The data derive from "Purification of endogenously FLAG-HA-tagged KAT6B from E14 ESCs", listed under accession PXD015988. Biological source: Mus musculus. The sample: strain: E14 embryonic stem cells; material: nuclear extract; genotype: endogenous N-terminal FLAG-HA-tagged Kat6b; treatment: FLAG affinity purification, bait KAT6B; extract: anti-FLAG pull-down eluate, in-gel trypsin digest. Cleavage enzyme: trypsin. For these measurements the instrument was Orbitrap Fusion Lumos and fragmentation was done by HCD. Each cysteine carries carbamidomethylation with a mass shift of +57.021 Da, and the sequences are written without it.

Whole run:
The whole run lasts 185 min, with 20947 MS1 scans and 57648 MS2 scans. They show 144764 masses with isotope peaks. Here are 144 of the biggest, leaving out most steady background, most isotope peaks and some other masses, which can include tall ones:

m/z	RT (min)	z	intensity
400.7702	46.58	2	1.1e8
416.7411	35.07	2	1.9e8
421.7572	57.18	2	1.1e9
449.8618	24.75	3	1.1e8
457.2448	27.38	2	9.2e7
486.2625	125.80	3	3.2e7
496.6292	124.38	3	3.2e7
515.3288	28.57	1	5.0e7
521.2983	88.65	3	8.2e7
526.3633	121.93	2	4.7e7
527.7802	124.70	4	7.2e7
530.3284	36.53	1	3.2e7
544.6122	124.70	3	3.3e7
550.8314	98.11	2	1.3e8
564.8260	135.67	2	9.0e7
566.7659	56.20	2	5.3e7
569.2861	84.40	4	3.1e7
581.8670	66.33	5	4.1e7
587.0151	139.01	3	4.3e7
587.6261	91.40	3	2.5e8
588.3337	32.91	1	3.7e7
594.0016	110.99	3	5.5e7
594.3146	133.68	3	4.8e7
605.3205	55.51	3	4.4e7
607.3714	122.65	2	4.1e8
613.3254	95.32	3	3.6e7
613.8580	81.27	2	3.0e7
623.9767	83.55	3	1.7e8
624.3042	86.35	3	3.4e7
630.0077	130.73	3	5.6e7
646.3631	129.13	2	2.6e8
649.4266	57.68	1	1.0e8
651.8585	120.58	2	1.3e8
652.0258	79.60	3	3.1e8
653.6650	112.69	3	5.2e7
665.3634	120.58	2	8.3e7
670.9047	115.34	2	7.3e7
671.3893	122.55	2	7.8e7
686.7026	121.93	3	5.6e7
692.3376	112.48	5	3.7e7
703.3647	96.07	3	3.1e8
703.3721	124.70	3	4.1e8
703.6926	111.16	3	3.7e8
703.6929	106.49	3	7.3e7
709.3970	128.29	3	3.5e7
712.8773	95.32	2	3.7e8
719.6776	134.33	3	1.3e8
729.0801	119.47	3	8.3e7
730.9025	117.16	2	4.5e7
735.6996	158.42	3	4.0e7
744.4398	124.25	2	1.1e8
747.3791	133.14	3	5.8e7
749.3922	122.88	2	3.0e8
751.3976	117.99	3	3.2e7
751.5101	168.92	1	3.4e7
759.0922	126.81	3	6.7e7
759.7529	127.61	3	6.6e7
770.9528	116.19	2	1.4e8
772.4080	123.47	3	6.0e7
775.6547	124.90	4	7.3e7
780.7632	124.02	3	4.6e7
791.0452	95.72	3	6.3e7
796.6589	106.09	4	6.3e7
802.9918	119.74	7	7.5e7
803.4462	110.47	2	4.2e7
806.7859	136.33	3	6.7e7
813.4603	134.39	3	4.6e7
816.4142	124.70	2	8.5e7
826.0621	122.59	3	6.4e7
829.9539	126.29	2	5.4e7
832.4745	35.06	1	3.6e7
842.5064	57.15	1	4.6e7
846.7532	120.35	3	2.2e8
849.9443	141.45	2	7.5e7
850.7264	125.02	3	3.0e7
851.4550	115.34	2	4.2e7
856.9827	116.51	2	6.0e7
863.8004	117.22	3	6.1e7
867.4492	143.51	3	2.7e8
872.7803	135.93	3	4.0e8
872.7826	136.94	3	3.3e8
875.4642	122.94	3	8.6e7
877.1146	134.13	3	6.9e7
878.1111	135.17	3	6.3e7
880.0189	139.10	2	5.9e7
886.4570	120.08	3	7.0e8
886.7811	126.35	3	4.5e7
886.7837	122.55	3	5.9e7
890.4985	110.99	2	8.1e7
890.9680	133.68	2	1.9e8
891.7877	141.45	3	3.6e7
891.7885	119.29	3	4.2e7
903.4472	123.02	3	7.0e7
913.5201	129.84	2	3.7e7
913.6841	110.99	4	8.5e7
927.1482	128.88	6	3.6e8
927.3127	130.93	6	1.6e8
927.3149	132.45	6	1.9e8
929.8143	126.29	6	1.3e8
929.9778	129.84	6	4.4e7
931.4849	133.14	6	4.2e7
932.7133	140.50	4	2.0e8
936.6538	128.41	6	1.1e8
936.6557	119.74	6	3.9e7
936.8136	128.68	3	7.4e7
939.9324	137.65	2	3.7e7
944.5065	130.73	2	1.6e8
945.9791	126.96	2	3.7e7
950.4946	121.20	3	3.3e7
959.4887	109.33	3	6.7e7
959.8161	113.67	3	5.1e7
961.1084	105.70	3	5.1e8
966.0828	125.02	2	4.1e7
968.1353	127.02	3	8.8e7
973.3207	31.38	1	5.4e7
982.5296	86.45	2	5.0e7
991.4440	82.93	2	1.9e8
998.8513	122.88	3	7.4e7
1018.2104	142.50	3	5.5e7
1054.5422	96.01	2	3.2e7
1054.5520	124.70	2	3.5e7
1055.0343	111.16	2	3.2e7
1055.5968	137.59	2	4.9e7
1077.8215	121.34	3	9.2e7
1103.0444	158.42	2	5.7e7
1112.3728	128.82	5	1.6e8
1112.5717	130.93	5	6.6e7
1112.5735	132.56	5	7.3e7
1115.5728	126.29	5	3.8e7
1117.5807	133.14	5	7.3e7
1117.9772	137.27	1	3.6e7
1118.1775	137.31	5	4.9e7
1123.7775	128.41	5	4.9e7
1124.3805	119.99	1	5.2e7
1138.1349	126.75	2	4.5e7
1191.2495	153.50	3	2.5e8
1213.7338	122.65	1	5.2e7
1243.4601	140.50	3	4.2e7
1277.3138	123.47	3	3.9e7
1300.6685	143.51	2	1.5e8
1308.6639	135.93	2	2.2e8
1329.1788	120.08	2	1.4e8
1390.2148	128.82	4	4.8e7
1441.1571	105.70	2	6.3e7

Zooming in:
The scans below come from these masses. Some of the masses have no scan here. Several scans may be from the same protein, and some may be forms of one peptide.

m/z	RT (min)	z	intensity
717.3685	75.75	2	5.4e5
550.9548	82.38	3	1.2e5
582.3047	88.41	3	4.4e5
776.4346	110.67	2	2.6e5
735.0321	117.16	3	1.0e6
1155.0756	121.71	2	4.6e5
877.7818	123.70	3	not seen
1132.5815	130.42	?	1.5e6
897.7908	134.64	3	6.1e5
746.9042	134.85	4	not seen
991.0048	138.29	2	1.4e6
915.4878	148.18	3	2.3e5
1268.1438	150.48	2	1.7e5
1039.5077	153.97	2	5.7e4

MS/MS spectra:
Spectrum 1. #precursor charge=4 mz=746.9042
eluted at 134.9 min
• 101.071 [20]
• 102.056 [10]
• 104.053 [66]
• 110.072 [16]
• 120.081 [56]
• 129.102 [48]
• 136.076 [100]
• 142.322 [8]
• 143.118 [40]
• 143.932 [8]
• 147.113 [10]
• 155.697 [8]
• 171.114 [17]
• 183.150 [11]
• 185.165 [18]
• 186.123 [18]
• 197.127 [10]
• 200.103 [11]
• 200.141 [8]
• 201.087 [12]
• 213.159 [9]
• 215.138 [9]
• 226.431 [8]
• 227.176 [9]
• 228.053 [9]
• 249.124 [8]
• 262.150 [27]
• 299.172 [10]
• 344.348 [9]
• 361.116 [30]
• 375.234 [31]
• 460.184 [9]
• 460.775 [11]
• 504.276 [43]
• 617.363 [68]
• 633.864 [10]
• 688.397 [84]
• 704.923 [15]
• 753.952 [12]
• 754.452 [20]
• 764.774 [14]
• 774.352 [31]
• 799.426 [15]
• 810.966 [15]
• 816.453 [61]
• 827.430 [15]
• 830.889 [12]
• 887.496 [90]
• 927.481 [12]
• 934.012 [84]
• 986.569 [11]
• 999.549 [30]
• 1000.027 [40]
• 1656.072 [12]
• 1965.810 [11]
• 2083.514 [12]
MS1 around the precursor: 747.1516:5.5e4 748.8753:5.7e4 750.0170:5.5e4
Putative peptide: VLGKPLGLKDCIIVGGMDMVAQALELSR as its M+1 isotope
Assignment confidence: probable, 90%
Fragment matches: 887.496 y8, 934.012 b18^2, 688.397 y6, 617.363 y5, 104.053 imm. M, 816.453 y7, 504.276 y4, 143.118 int LG-CO, 375.234 y3, 361.116 int GGMD, 999.549 b19^2, 262.150 y2, 754.452 b14^2 13C, 101.071 imm. Q, 185.165 a2, 186.123 int GK, 171.114 int LG, 810.966 b16^2, 799.426 y7-NH3, 753.952 b14^2, 200.103 int AQ, 986.569 y9, 102.056 imm. E, 299.172 int VAQ, 213.159 b2, 227.176 int II

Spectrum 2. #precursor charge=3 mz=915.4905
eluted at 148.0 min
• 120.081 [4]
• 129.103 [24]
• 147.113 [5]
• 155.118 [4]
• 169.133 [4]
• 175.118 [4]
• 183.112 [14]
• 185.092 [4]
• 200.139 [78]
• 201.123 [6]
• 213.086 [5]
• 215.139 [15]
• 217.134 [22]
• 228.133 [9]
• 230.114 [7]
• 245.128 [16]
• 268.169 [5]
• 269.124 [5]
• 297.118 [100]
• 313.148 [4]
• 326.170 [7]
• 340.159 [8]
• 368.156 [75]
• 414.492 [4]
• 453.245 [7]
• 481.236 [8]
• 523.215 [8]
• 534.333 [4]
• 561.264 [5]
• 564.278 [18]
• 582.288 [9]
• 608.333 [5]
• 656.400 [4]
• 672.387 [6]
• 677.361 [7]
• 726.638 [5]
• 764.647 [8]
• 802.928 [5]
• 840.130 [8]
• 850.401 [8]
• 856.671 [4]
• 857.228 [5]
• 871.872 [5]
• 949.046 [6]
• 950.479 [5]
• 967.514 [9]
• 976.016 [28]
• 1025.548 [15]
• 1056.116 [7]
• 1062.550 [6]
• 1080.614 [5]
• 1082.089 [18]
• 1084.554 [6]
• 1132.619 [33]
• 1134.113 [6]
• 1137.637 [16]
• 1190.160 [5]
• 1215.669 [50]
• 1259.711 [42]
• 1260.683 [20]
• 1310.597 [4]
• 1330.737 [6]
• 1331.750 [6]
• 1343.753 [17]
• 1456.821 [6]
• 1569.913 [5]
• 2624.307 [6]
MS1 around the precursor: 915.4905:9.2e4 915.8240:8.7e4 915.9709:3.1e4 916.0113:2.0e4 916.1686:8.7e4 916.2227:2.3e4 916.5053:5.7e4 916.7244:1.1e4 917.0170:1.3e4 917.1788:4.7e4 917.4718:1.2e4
Putative peptide: [Gln->pyro-Glu]-QGQAITLVTQYDIHLLHAIEEQIK
Assignment confidence: probable, 90%
Fragment matches: 297.118 b3, 368.156 b4, 1215.669 y21-H2O^2, 1132.619 y19^2, 976.016 y16^2, 129.103 y1-H2O, 564.278 b6-H2O, 1082.089 y18^2, 1025.548 y17^2, 215.139 int IT, 183.112 int VT-H2O, 967.514 y8, 582.288 b6, 481.236 b5, 340.159 a4, 453.245 a5, 677.361 b7-H2O, 230.114 int TQ, 1331.750 y11 13C, 1330.737 y11, 201.123 int VT, 1080.614 y9, 950.479 y8-NH3, 147.113 y1, 269.124 a3

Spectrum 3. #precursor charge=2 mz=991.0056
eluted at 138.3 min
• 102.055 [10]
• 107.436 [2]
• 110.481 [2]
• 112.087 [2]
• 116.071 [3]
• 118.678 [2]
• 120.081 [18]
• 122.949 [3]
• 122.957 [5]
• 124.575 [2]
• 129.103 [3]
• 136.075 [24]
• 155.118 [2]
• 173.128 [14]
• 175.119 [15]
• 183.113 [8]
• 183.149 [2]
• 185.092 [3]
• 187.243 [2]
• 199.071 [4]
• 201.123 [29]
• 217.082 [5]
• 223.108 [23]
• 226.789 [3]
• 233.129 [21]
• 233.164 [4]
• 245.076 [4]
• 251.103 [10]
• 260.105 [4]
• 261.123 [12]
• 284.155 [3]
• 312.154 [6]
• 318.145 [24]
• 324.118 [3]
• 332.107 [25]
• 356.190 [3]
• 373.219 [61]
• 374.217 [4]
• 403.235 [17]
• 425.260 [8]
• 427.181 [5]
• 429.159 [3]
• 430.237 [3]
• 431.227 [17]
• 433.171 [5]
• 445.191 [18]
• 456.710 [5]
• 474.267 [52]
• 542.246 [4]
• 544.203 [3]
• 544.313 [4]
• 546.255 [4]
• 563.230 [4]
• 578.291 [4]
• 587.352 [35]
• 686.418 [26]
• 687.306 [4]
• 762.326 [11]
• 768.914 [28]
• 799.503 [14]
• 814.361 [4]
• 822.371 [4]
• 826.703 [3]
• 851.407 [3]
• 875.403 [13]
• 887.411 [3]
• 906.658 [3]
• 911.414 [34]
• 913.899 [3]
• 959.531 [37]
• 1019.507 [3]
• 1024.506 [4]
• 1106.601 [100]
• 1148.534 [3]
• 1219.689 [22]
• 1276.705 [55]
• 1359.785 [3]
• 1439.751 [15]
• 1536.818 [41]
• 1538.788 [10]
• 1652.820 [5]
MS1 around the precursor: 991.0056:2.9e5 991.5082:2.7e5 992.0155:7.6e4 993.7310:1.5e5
Putative peptide: LSEDPYGIFCLVLTPTR
Assignment confidence: confident, 99%
Fragment matches: 1106.601 y9, 373.219 y3, 1276.705 y11, 474.267 y4, 1536.818 y13, 959.531 y8, 587.352 y5, 201.123 b2, 768.914 y13^2, 686.418 y6, 332.107 int SED, 136.075 imm. Y, 318.145 int PYG, 1219.689 y10, 233.129 int PY-CO, 120.081 imm. F, 445.191 b4, 431.227 int PYGI, 1439.751 y12, 175.119 y1, 173.128 a2, 799.503 y7, 875.403 b8, 261.123 int PY, 762.326 b7, 102.055 imm. E, 183.113 b2-H2O, 312.154 b3-H2O, 217.082 int SE, 427.181 b4-H2O, 433.171 int DPYG, 245.076 int ED, 542.246 b5, 199.071 int SE-H2O, 687.306 b6-H2O, 356.190 y3-NH3, 429.159 int SEDP, 112.087 imm. R-NH3

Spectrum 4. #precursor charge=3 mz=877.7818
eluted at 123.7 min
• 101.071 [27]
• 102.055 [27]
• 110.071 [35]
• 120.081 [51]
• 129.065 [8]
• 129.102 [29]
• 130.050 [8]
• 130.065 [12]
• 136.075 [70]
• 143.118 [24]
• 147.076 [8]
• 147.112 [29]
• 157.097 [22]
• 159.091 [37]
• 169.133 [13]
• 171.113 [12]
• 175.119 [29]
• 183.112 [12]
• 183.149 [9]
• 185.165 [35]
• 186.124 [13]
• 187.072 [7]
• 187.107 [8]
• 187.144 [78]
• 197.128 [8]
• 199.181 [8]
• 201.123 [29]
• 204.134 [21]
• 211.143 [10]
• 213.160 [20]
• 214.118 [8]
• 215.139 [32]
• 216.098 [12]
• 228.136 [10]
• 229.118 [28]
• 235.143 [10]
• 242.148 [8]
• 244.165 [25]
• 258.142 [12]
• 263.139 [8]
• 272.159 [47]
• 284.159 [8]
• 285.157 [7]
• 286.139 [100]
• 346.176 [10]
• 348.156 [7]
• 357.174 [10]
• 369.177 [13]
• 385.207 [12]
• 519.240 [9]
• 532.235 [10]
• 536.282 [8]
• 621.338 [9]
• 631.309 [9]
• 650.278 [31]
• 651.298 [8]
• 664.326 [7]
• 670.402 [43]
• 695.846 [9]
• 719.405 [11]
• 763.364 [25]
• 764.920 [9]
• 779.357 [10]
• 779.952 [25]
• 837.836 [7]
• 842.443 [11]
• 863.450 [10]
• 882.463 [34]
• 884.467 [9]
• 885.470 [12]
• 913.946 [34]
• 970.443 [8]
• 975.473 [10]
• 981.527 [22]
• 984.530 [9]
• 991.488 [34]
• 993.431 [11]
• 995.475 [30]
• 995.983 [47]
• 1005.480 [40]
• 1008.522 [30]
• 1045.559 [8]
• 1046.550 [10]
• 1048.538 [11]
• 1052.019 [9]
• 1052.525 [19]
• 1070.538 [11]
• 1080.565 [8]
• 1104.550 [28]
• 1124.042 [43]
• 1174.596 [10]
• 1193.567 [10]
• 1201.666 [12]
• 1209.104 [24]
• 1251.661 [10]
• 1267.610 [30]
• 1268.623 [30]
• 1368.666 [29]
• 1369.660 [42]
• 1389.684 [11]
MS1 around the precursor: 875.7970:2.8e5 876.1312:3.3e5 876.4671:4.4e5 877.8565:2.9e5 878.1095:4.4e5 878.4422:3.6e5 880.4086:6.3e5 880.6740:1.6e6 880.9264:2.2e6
Putative peptide: TLGLGSLYGENDLLDLDGDPLRER
Assignment confidence: probable, 90%
Fragment matches: 187.144 a2, 136.075 imm. Y, 995.983 y17^2 13C, 272.159 b3, 670.402 y5, 1124.042 y20^2, 913.946 y16^2, 215.139 b2, 995.475 y17^2, 175.119 y1, 102.055 imm. E, 244.165 a3, 1209.104 y22^2, 1052.525 y18^2 13C, 258.142 int LGS, 842.443 y7, 228.136 int GLG, 1052.019 y18^2, 197.128 b2-H2O
Probable second peptide in the scan: VGEVTYVELLMDAEGK [z=2] - 147.112 y1, 157.097 b2, 204.134 y2, 286.139 b3, 385.207 b4, 519.240 y5, 650.278 y6, 763.364 y7, 1368.666 y12

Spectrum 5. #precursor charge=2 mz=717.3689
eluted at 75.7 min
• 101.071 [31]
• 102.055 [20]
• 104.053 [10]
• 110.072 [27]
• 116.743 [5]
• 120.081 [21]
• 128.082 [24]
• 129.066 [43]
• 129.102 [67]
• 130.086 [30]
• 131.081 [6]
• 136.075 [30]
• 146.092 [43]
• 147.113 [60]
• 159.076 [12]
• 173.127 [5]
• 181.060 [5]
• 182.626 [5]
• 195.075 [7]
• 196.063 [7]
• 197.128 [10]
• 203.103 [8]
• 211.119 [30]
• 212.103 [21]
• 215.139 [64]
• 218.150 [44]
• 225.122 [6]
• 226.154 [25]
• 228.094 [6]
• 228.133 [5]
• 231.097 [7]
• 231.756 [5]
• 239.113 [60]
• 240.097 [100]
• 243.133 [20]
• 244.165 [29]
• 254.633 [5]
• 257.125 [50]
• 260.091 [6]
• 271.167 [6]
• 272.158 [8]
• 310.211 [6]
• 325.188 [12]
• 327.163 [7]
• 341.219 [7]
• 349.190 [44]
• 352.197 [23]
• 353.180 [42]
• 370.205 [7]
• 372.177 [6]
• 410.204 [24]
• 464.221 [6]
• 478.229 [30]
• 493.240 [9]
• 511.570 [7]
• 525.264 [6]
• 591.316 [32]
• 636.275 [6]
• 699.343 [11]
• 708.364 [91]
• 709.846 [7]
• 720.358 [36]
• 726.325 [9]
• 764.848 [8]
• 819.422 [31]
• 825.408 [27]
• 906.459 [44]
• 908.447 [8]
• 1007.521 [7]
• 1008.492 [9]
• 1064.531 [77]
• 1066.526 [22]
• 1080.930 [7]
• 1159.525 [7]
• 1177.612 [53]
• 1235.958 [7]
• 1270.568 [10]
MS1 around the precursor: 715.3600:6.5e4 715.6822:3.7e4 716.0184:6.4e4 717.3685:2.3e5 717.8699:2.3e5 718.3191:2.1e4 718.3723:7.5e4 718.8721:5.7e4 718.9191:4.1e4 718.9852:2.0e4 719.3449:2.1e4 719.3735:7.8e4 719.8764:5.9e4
Putative peptide: QQLGTSVELEMAK
Assignment confidence: confident, 99%
Fragment matches: 240.097 b2-NH3, 708.364 prec-H2O^2, 1064.531 y10, 129.102 y1-H2O, 215.139 int EL-CO, 147.113 y1, 239.113 b2-H2O, 1177.612 y11, 257.125 b2, 349.190 y3, 218.150 y2, 906.459 y8, 353.180 b3-NH3, 720.358 y6, 591.316 y5, 819.422 y7, 101.071 a1, 478.229 y4, 130.086 y1-NH3, 825.408 b8-H2O, 410.204 b4-NH3, 352.197 b3-H2O, 102.055 imm. E, 243.133 int EL, 159.076 int GT, 104.053 imm. M, 272.158 int LGT, 370.205 b3, 225.122 int EL-H2O, 372.177 int ELE, 131.081 int GT-CO

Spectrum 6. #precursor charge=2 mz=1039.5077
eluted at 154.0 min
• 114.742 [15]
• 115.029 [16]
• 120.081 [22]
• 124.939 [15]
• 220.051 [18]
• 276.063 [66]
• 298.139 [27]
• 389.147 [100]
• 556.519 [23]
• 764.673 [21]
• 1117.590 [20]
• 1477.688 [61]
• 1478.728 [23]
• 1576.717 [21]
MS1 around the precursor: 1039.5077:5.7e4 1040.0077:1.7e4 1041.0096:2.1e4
Putative peptide: DCIIVGGMDMVAQALELSR
Assignment confidence: possible, 60%
Fragment matches: 389.147 b3, 276.063 b2, 1477.688 y14, 1117.590 y10

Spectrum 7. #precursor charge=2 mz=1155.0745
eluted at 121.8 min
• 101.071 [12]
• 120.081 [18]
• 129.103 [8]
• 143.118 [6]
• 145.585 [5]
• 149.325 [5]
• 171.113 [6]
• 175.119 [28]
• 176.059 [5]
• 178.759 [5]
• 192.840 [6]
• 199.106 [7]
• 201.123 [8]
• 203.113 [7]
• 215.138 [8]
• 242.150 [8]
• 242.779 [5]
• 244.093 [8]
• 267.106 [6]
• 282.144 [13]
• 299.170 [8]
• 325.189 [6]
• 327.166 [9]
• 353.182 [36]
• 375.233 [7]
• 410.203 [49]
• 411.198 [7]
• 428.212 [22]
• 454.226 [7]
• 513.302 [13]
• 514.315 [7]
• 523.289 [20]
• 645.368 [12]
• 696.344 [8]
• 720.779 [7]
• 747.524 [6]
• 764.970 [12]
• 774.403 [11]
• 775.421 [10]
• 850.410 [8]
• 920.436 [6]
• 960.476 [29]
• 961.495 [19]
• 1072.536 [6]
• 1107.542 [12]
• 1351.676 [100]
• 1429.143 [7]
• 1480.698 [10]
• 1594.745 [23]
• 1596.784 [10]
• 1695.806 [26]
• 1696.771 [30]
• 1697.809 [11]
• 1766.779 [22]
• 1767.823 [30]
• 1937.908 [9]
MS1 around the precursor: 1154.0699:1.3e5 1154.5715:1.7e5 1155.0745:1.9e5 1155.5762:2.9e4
Putative peptide: ELQGLATNEPFFWEAQATVR as its M+2 isotope
Assignment confidence: confident, 98%
Fragment matches: 1351.676 y11, 410.203 b4-H2O, 353.182 b3-H2O, 960.476 y8, 175.119 y1, 1695.806 y14, 1594.745 y13, 428.212 b4, 523.289 b5-H2O, 120.081 imm. F, 645.368 y6, 101.071 imm. Q, 1107.542 y9, 774.403 y7, 1480.698 y12, 242.150 int LQ, 201.123 int TV, 244.093 int NE, 215.138 a2, 299.170 int LQG, 696.344 b7-NH3, 375.233 y3, 171.113 int GL, 143.118 int GL-CO

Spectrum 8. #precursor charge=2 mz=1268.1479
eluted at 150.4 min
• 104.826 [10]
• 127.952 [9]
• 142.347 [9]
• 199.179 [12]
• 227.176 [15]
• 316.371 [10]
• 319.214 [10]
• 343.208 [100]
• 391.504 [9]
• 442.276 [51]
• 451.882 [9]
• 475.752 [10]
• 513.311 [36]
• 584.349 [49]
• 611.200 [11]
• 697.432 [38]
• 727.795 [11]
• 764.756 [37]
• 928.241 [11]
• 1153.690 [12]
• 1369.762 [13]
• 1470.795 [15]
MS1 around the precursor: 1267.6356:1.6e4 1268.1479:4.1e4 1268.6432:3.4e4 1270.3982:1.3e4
Putative peptide: LLEQGCTDFTTDLETILAAVPAR as its M+1 isotope
Assignment confidence: probable, 90%
Fragment matches: 343.208 y3, 442.276 y4, 584.349 y6, 697.432 y7, 513.311 y5, 227.176 b2, 1470.795 y14, 1369.762 y13, 1153.690 y11, 199.179 a2

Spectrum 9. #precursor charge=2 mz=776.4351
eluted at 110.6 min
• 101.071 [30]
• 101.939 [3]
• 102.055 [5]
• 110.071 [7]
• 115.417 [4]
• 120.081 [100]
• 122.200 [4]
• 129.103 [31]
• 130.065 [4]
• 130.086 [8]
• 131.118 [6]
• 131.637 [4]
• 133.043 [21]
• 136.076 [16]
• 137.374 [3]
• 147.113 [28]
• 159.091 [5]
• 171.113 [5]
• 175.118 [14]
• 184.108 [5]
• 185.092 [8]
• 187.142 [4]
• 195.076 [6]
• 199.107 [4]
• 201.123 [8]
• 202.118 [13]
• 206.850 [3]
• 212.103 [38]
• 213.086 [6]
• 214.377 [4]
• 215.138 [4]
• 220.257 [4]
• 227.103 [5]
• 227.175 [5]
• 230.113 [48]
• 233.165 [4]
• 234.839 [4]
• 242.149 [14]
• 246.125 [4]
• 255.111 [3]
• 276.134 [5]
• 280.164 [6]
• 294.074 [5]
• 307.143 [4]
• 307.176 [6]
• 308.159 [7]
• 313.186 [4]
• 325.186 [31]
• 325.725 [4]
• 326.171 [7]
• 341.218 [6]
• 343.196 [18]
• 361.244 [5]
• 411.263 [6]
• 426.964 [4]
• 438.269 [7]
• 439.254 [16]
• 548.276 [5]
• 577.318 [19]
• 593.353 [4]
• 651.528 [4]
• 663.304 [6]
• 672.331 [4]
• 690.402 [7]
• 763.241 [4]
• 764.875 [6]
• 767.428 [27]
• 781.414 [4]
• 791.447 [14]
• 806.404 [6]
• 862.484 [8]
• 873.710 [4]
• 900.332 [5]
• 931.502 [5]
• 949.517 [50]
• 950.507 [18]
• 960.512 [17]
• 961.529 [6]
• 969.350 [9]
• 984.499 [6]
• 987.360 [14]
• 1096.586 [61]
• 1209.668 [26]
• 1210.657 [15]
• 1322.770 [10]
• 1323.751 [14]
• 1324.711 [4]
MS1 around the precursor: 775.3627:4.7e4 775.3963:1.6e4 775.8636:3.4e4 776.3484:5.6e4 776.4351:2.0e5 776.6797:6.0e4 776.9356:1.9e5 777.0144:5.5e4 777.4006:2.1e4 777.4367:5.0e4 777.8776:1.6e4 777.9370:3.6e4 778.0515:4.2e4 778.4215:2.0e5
Putative peptide: QTLLFSATLTDTLK
Assignment confidence: confident, 99%
Fragment matches: 120.081 imm. F, 1096.586 y10, 949.517 y9, 230.113 b2, 212.103 b2-H2O, 325.186 b3-H2O, 129.103 y1-H2O, 101.071 a1, 147.113 y1, 767.428 prec-H2O^2, 1209.668 y11, 577.318 y5, 343.196 b3, 439.254 b4-NH3, 791.447 y7, 202.118 a2, 862.484 y8, 130.086 y1-NH3, 438.269 b4-H2O, 690.402 y6, 326.171 b3-NH3, 213.086 b2-NH3, 227.175 int LL, 931.502 y9-H2O, 361.244 y3, 215.138 int TL, 187.142 int TL-CO

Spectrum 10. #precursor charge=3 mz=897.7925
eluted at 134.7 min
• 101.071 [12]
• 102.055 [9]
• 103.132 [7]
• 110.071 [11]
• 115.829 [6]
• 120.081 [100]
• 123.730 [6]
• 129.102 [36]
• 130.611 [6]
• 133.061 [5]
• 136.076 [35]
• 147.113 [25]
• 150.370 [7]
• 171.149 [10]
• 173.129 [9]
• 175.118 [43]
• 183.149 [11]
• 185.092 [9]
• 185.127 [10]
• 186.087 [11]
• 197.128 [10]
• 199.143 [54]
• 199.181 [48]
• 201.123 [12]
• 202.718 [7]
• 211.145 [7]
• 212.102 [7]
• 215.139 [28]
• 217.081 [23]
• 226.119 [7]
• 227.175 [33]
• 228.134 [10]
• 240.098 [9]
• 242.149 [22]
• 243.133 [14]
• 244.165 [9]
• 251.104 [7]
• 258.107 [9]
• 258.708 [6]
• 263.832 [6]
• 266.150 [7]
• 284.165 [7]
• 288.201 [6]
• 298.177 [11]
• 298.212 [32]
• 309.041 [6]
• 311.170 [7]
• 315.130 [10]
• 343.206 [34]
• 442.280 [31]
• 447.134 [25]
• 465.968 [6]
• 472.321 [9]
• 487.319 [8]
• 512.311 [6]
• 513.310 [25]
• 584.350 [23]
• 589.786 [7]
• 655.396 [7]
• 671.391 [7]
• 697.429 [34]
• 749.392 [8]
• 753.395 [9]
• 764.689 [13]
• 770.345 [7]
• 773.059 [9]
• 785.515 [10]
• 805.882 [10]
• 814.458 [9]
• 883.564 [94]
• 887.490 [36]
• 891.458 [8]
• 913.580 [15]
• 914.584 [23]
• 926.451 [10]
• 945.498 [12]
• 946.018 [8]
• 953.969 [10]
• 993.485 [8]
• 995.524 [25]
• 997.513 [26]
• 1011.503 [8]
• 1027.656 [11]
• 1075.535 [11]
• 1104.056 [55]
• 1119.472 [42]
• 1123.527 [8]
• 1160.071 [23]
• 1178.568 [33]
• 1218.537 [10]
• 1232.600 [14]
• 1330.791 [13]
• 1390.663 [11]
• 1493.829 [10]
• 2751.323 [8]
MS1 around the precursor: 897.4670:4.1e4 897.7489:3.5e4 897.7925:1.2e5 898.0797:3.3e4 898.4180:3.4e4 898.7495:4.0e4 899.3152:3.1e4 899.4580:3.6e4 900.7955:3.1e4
Putative peptide: LLEQGCTDFTTDLETILAAVPARR as its M+1 isotope
Assignment confidence: probable, 85%
Fragment matches: 120.081 imm. F, 1104.056 y20^2, 199.181 a2, 175.118 y1, 887.490 y16^2, 227.175 b2, 298.212 int ILA, 995.524 y18^2, 242.149 int AAV, 1232.600 y22^2, 101.071 imm. Q, 1075.535 y19^2, 315.130 int EQG, 102.055 imm. E, 891.458 prec-H2O^3, 655.396 y12^2

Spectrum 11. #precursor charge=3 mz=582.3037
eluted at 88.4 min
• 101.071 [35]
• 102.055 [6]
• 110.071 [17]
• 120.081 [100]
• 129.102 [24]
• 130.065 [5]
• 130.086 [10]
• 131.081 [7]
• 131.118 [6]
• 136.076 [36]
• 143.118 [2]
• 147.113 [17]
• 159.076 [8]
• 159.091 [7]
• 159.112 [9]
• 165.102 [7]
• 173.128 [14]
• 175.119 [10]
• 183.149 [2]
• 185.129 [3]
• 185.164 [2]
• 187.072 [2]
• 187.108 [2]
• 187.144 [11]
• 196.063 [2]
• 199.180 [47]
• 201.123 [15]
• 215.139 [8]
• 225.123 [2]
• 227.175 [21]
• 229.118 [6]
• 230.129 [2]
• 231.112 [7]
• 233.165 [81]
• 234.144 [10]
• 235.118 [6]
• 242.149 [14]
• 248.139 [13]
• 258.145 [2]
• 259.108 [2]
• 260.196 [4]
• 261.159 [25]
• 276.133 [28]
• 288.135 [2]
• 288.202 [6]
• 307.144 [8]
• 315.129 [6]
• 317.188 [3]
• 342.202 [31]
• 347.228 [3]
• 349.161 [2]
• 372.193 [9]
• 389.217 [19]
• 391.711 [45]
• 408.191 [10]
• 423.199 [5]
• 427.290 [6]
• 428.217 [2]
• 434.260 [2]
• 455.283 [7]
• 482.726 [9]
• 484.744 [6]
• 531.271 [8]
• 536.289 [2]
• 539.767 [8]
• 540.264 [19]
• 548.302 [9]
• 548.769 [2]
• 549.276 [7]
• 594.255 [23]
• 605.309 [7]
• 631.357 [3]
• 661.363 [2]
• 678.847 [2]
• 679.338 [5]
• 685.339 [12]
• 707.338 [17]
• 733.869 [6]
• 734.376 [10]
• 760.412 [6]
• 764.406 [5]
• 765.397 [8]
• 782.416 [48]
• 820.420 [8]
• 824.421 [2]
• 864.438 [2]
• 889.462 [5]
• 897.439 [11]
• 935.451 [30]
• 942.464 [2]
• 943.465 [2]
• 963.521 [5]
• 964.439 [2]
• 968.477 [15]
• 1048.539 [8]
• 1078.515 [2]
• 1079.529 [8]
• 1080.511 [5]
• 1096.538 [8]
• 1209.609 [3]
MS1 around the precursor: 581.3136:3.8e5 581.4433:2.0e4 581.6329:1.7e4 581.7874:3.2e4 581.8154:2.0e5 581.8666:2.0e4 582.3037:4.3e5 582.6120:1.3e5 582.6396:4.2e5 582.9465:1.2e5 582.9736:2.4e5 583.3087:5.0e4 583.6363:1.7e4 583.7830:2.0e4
Putative peptide: LFQFLQADPHNSLSK
Assignment confidence: confident, 99%
Fragment matches: 120.081 imm. F, 233.165 a2, 782.416 y7, 391.711 y7^2, 101.071 imm. Q, 276.133 int FQ, 261.159 b2, 129.102 y1-H2O, 389.217 b3, 540.264 y10-NH3^2, 110.071 imm. H, 147.113 y1, 968.477 y9, 201.123 int SL, 173.128 int SL-CO, 242.149 int LQ, 248.139 int FQ-CO, 897.439 y8, 234.144 y2, 130.086 y1-NH3, 548.302 y5, 372.193 b3-NH3, 539.767 y10-H2O^2, 1096.538 y10, 531.271 y5-NH3, 159.076 int AD-CO, 605.309 y11^2, 549.276 int PHNSL, 235.118 int PH, 484.744 y9^2, 315.129 int QAD, 733.869 y13-H2O^2, 764.406 y7-H2O, 423.199 int FQF, 347.228 y3, 1209.609 y11, 631.357 b5-H2O, 187.072 int AD, 434.260 y4, 548.769 y10^2, 678.847 y12^2, 1078.515 y10-H2O, 349.161 int PHN, 536.289 b4

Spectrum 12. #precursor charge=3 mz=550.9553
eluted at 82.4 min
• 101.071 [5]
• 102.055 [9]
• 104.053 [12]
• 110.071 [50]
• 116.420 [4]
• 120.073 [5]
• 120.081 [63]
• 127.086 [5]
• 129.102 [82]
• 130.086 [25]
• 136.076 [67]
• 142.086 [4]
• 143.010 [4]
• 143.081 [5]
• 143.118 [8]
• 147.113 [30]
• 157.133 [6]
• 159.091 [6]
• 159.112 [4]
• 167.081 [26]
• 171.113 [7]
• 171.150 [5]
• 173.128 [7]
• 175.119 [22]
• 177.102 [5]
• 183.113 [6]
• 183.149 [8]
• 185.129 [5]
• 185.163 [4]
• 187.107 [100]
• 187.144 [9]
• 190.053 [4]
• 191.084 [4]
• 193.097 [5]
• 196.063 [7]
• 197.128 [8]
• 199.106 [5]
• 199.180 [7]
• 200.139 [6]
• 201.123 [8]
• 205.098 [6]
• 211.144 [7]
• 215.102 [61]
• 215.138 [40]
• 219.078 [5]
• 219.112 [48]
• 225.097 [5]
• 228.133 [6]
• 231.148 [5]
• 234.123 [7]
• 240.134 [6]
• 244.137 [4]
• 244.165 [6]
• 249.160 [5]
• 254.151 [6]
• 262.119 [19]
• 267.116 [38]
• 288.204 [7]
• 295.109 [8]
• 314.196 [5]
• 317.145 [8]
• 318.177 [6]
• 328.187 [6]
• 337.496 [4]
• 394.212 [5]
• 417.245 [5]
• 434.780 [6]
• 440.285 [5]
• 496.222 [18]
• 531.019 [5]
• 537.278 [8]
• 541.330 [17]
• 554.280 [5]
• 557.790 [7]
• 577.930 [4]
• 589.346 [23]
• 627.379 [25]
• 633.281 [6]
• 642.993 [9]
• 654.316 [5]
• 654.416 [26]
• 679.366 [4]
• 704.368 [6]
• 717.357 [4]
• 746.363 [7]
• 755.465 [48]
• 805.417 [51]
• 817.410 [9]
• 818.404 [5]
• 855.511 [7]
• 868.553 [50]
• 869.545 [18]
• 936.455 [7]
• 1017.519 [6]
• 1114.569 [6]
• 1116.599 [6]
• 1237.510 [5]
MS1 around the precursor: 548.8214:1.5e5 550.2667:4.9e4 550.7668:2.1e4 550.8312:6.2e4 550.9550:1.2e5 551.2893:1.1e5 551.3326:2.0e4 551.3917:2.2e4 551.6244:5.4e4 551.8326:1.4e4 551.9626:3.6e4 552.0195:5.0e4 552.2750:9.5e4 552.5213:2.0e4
Putative peptide: KFNFPTVALHSMMK
Assignment confidence: confident, 98%
Fragment matches: 129.102 y1-H2O, 120.081 imm. F, 110.071 imm. H, 147.113 y1, 130.086 y1-NH3, 496.222 y4, 104.053 imm. M, 817.410 y7, 537.278 b4, 317.145 y5^2, 557.790 y10^2, 746.363 y6, 205.098 y3^2, 633.281 y5, 1114.569 y10, 1017.519 y9, 717.357 b6-H2O

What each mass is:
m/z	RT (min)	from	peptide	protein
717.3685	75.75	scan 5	QQLGTSVELEMAK	Tmod3
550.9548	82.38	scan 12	KFNFPTVALHSMMK	Ddx49
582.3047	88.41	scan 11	LFQFLQADPHNSLSK	Edc4
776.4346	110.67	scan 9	QTLLFSATLTDTLK	Ddx49
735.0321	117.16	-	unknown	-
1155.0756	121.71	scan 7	ELQGLATNEPFFWEAQATVR as its M+2 isotope	Ddx49
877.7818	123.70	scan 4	TLGLGSLYGENDLLDLDGDPLRER	Arhgef11
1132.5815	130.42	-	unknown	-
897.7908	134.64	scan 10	LLEQGCTDFTTDLETILAAVPARR as its M+1 isotope	Ddx49
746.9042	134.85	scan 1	VLGKPLGLKDCIIVGGMDMVAQALELSR as its M+1 isotope	Ddx49
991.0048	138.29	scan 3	LSEDPYGIFCLVLTPTR	Ddx49
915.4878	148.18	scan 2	[Gln->pyro-Glu]-QGQAITLVTQYDIHLLHAIEEQIK	Ddx49
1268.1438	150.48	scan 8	LLEQGCTDFTTDLETILAAVPAR as its M+1 isotope	Ddx49
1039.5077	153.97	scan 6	DCIIVGGMDMVAQALELSR (uncertain)	Ddx49, if the peptide is right

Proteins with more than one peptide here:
- Scans 1, 2, 3, 7, 8, 9, 10 and 12: 8 peptides of Probable ATP-dependent RNA helicase DDX49 (Ddx49, Q4FZF3). These scans cover residues 64-80, 92-119, 157-214, 270-283 and 345-368 of its 480 residues. Scan 6 may belong here too.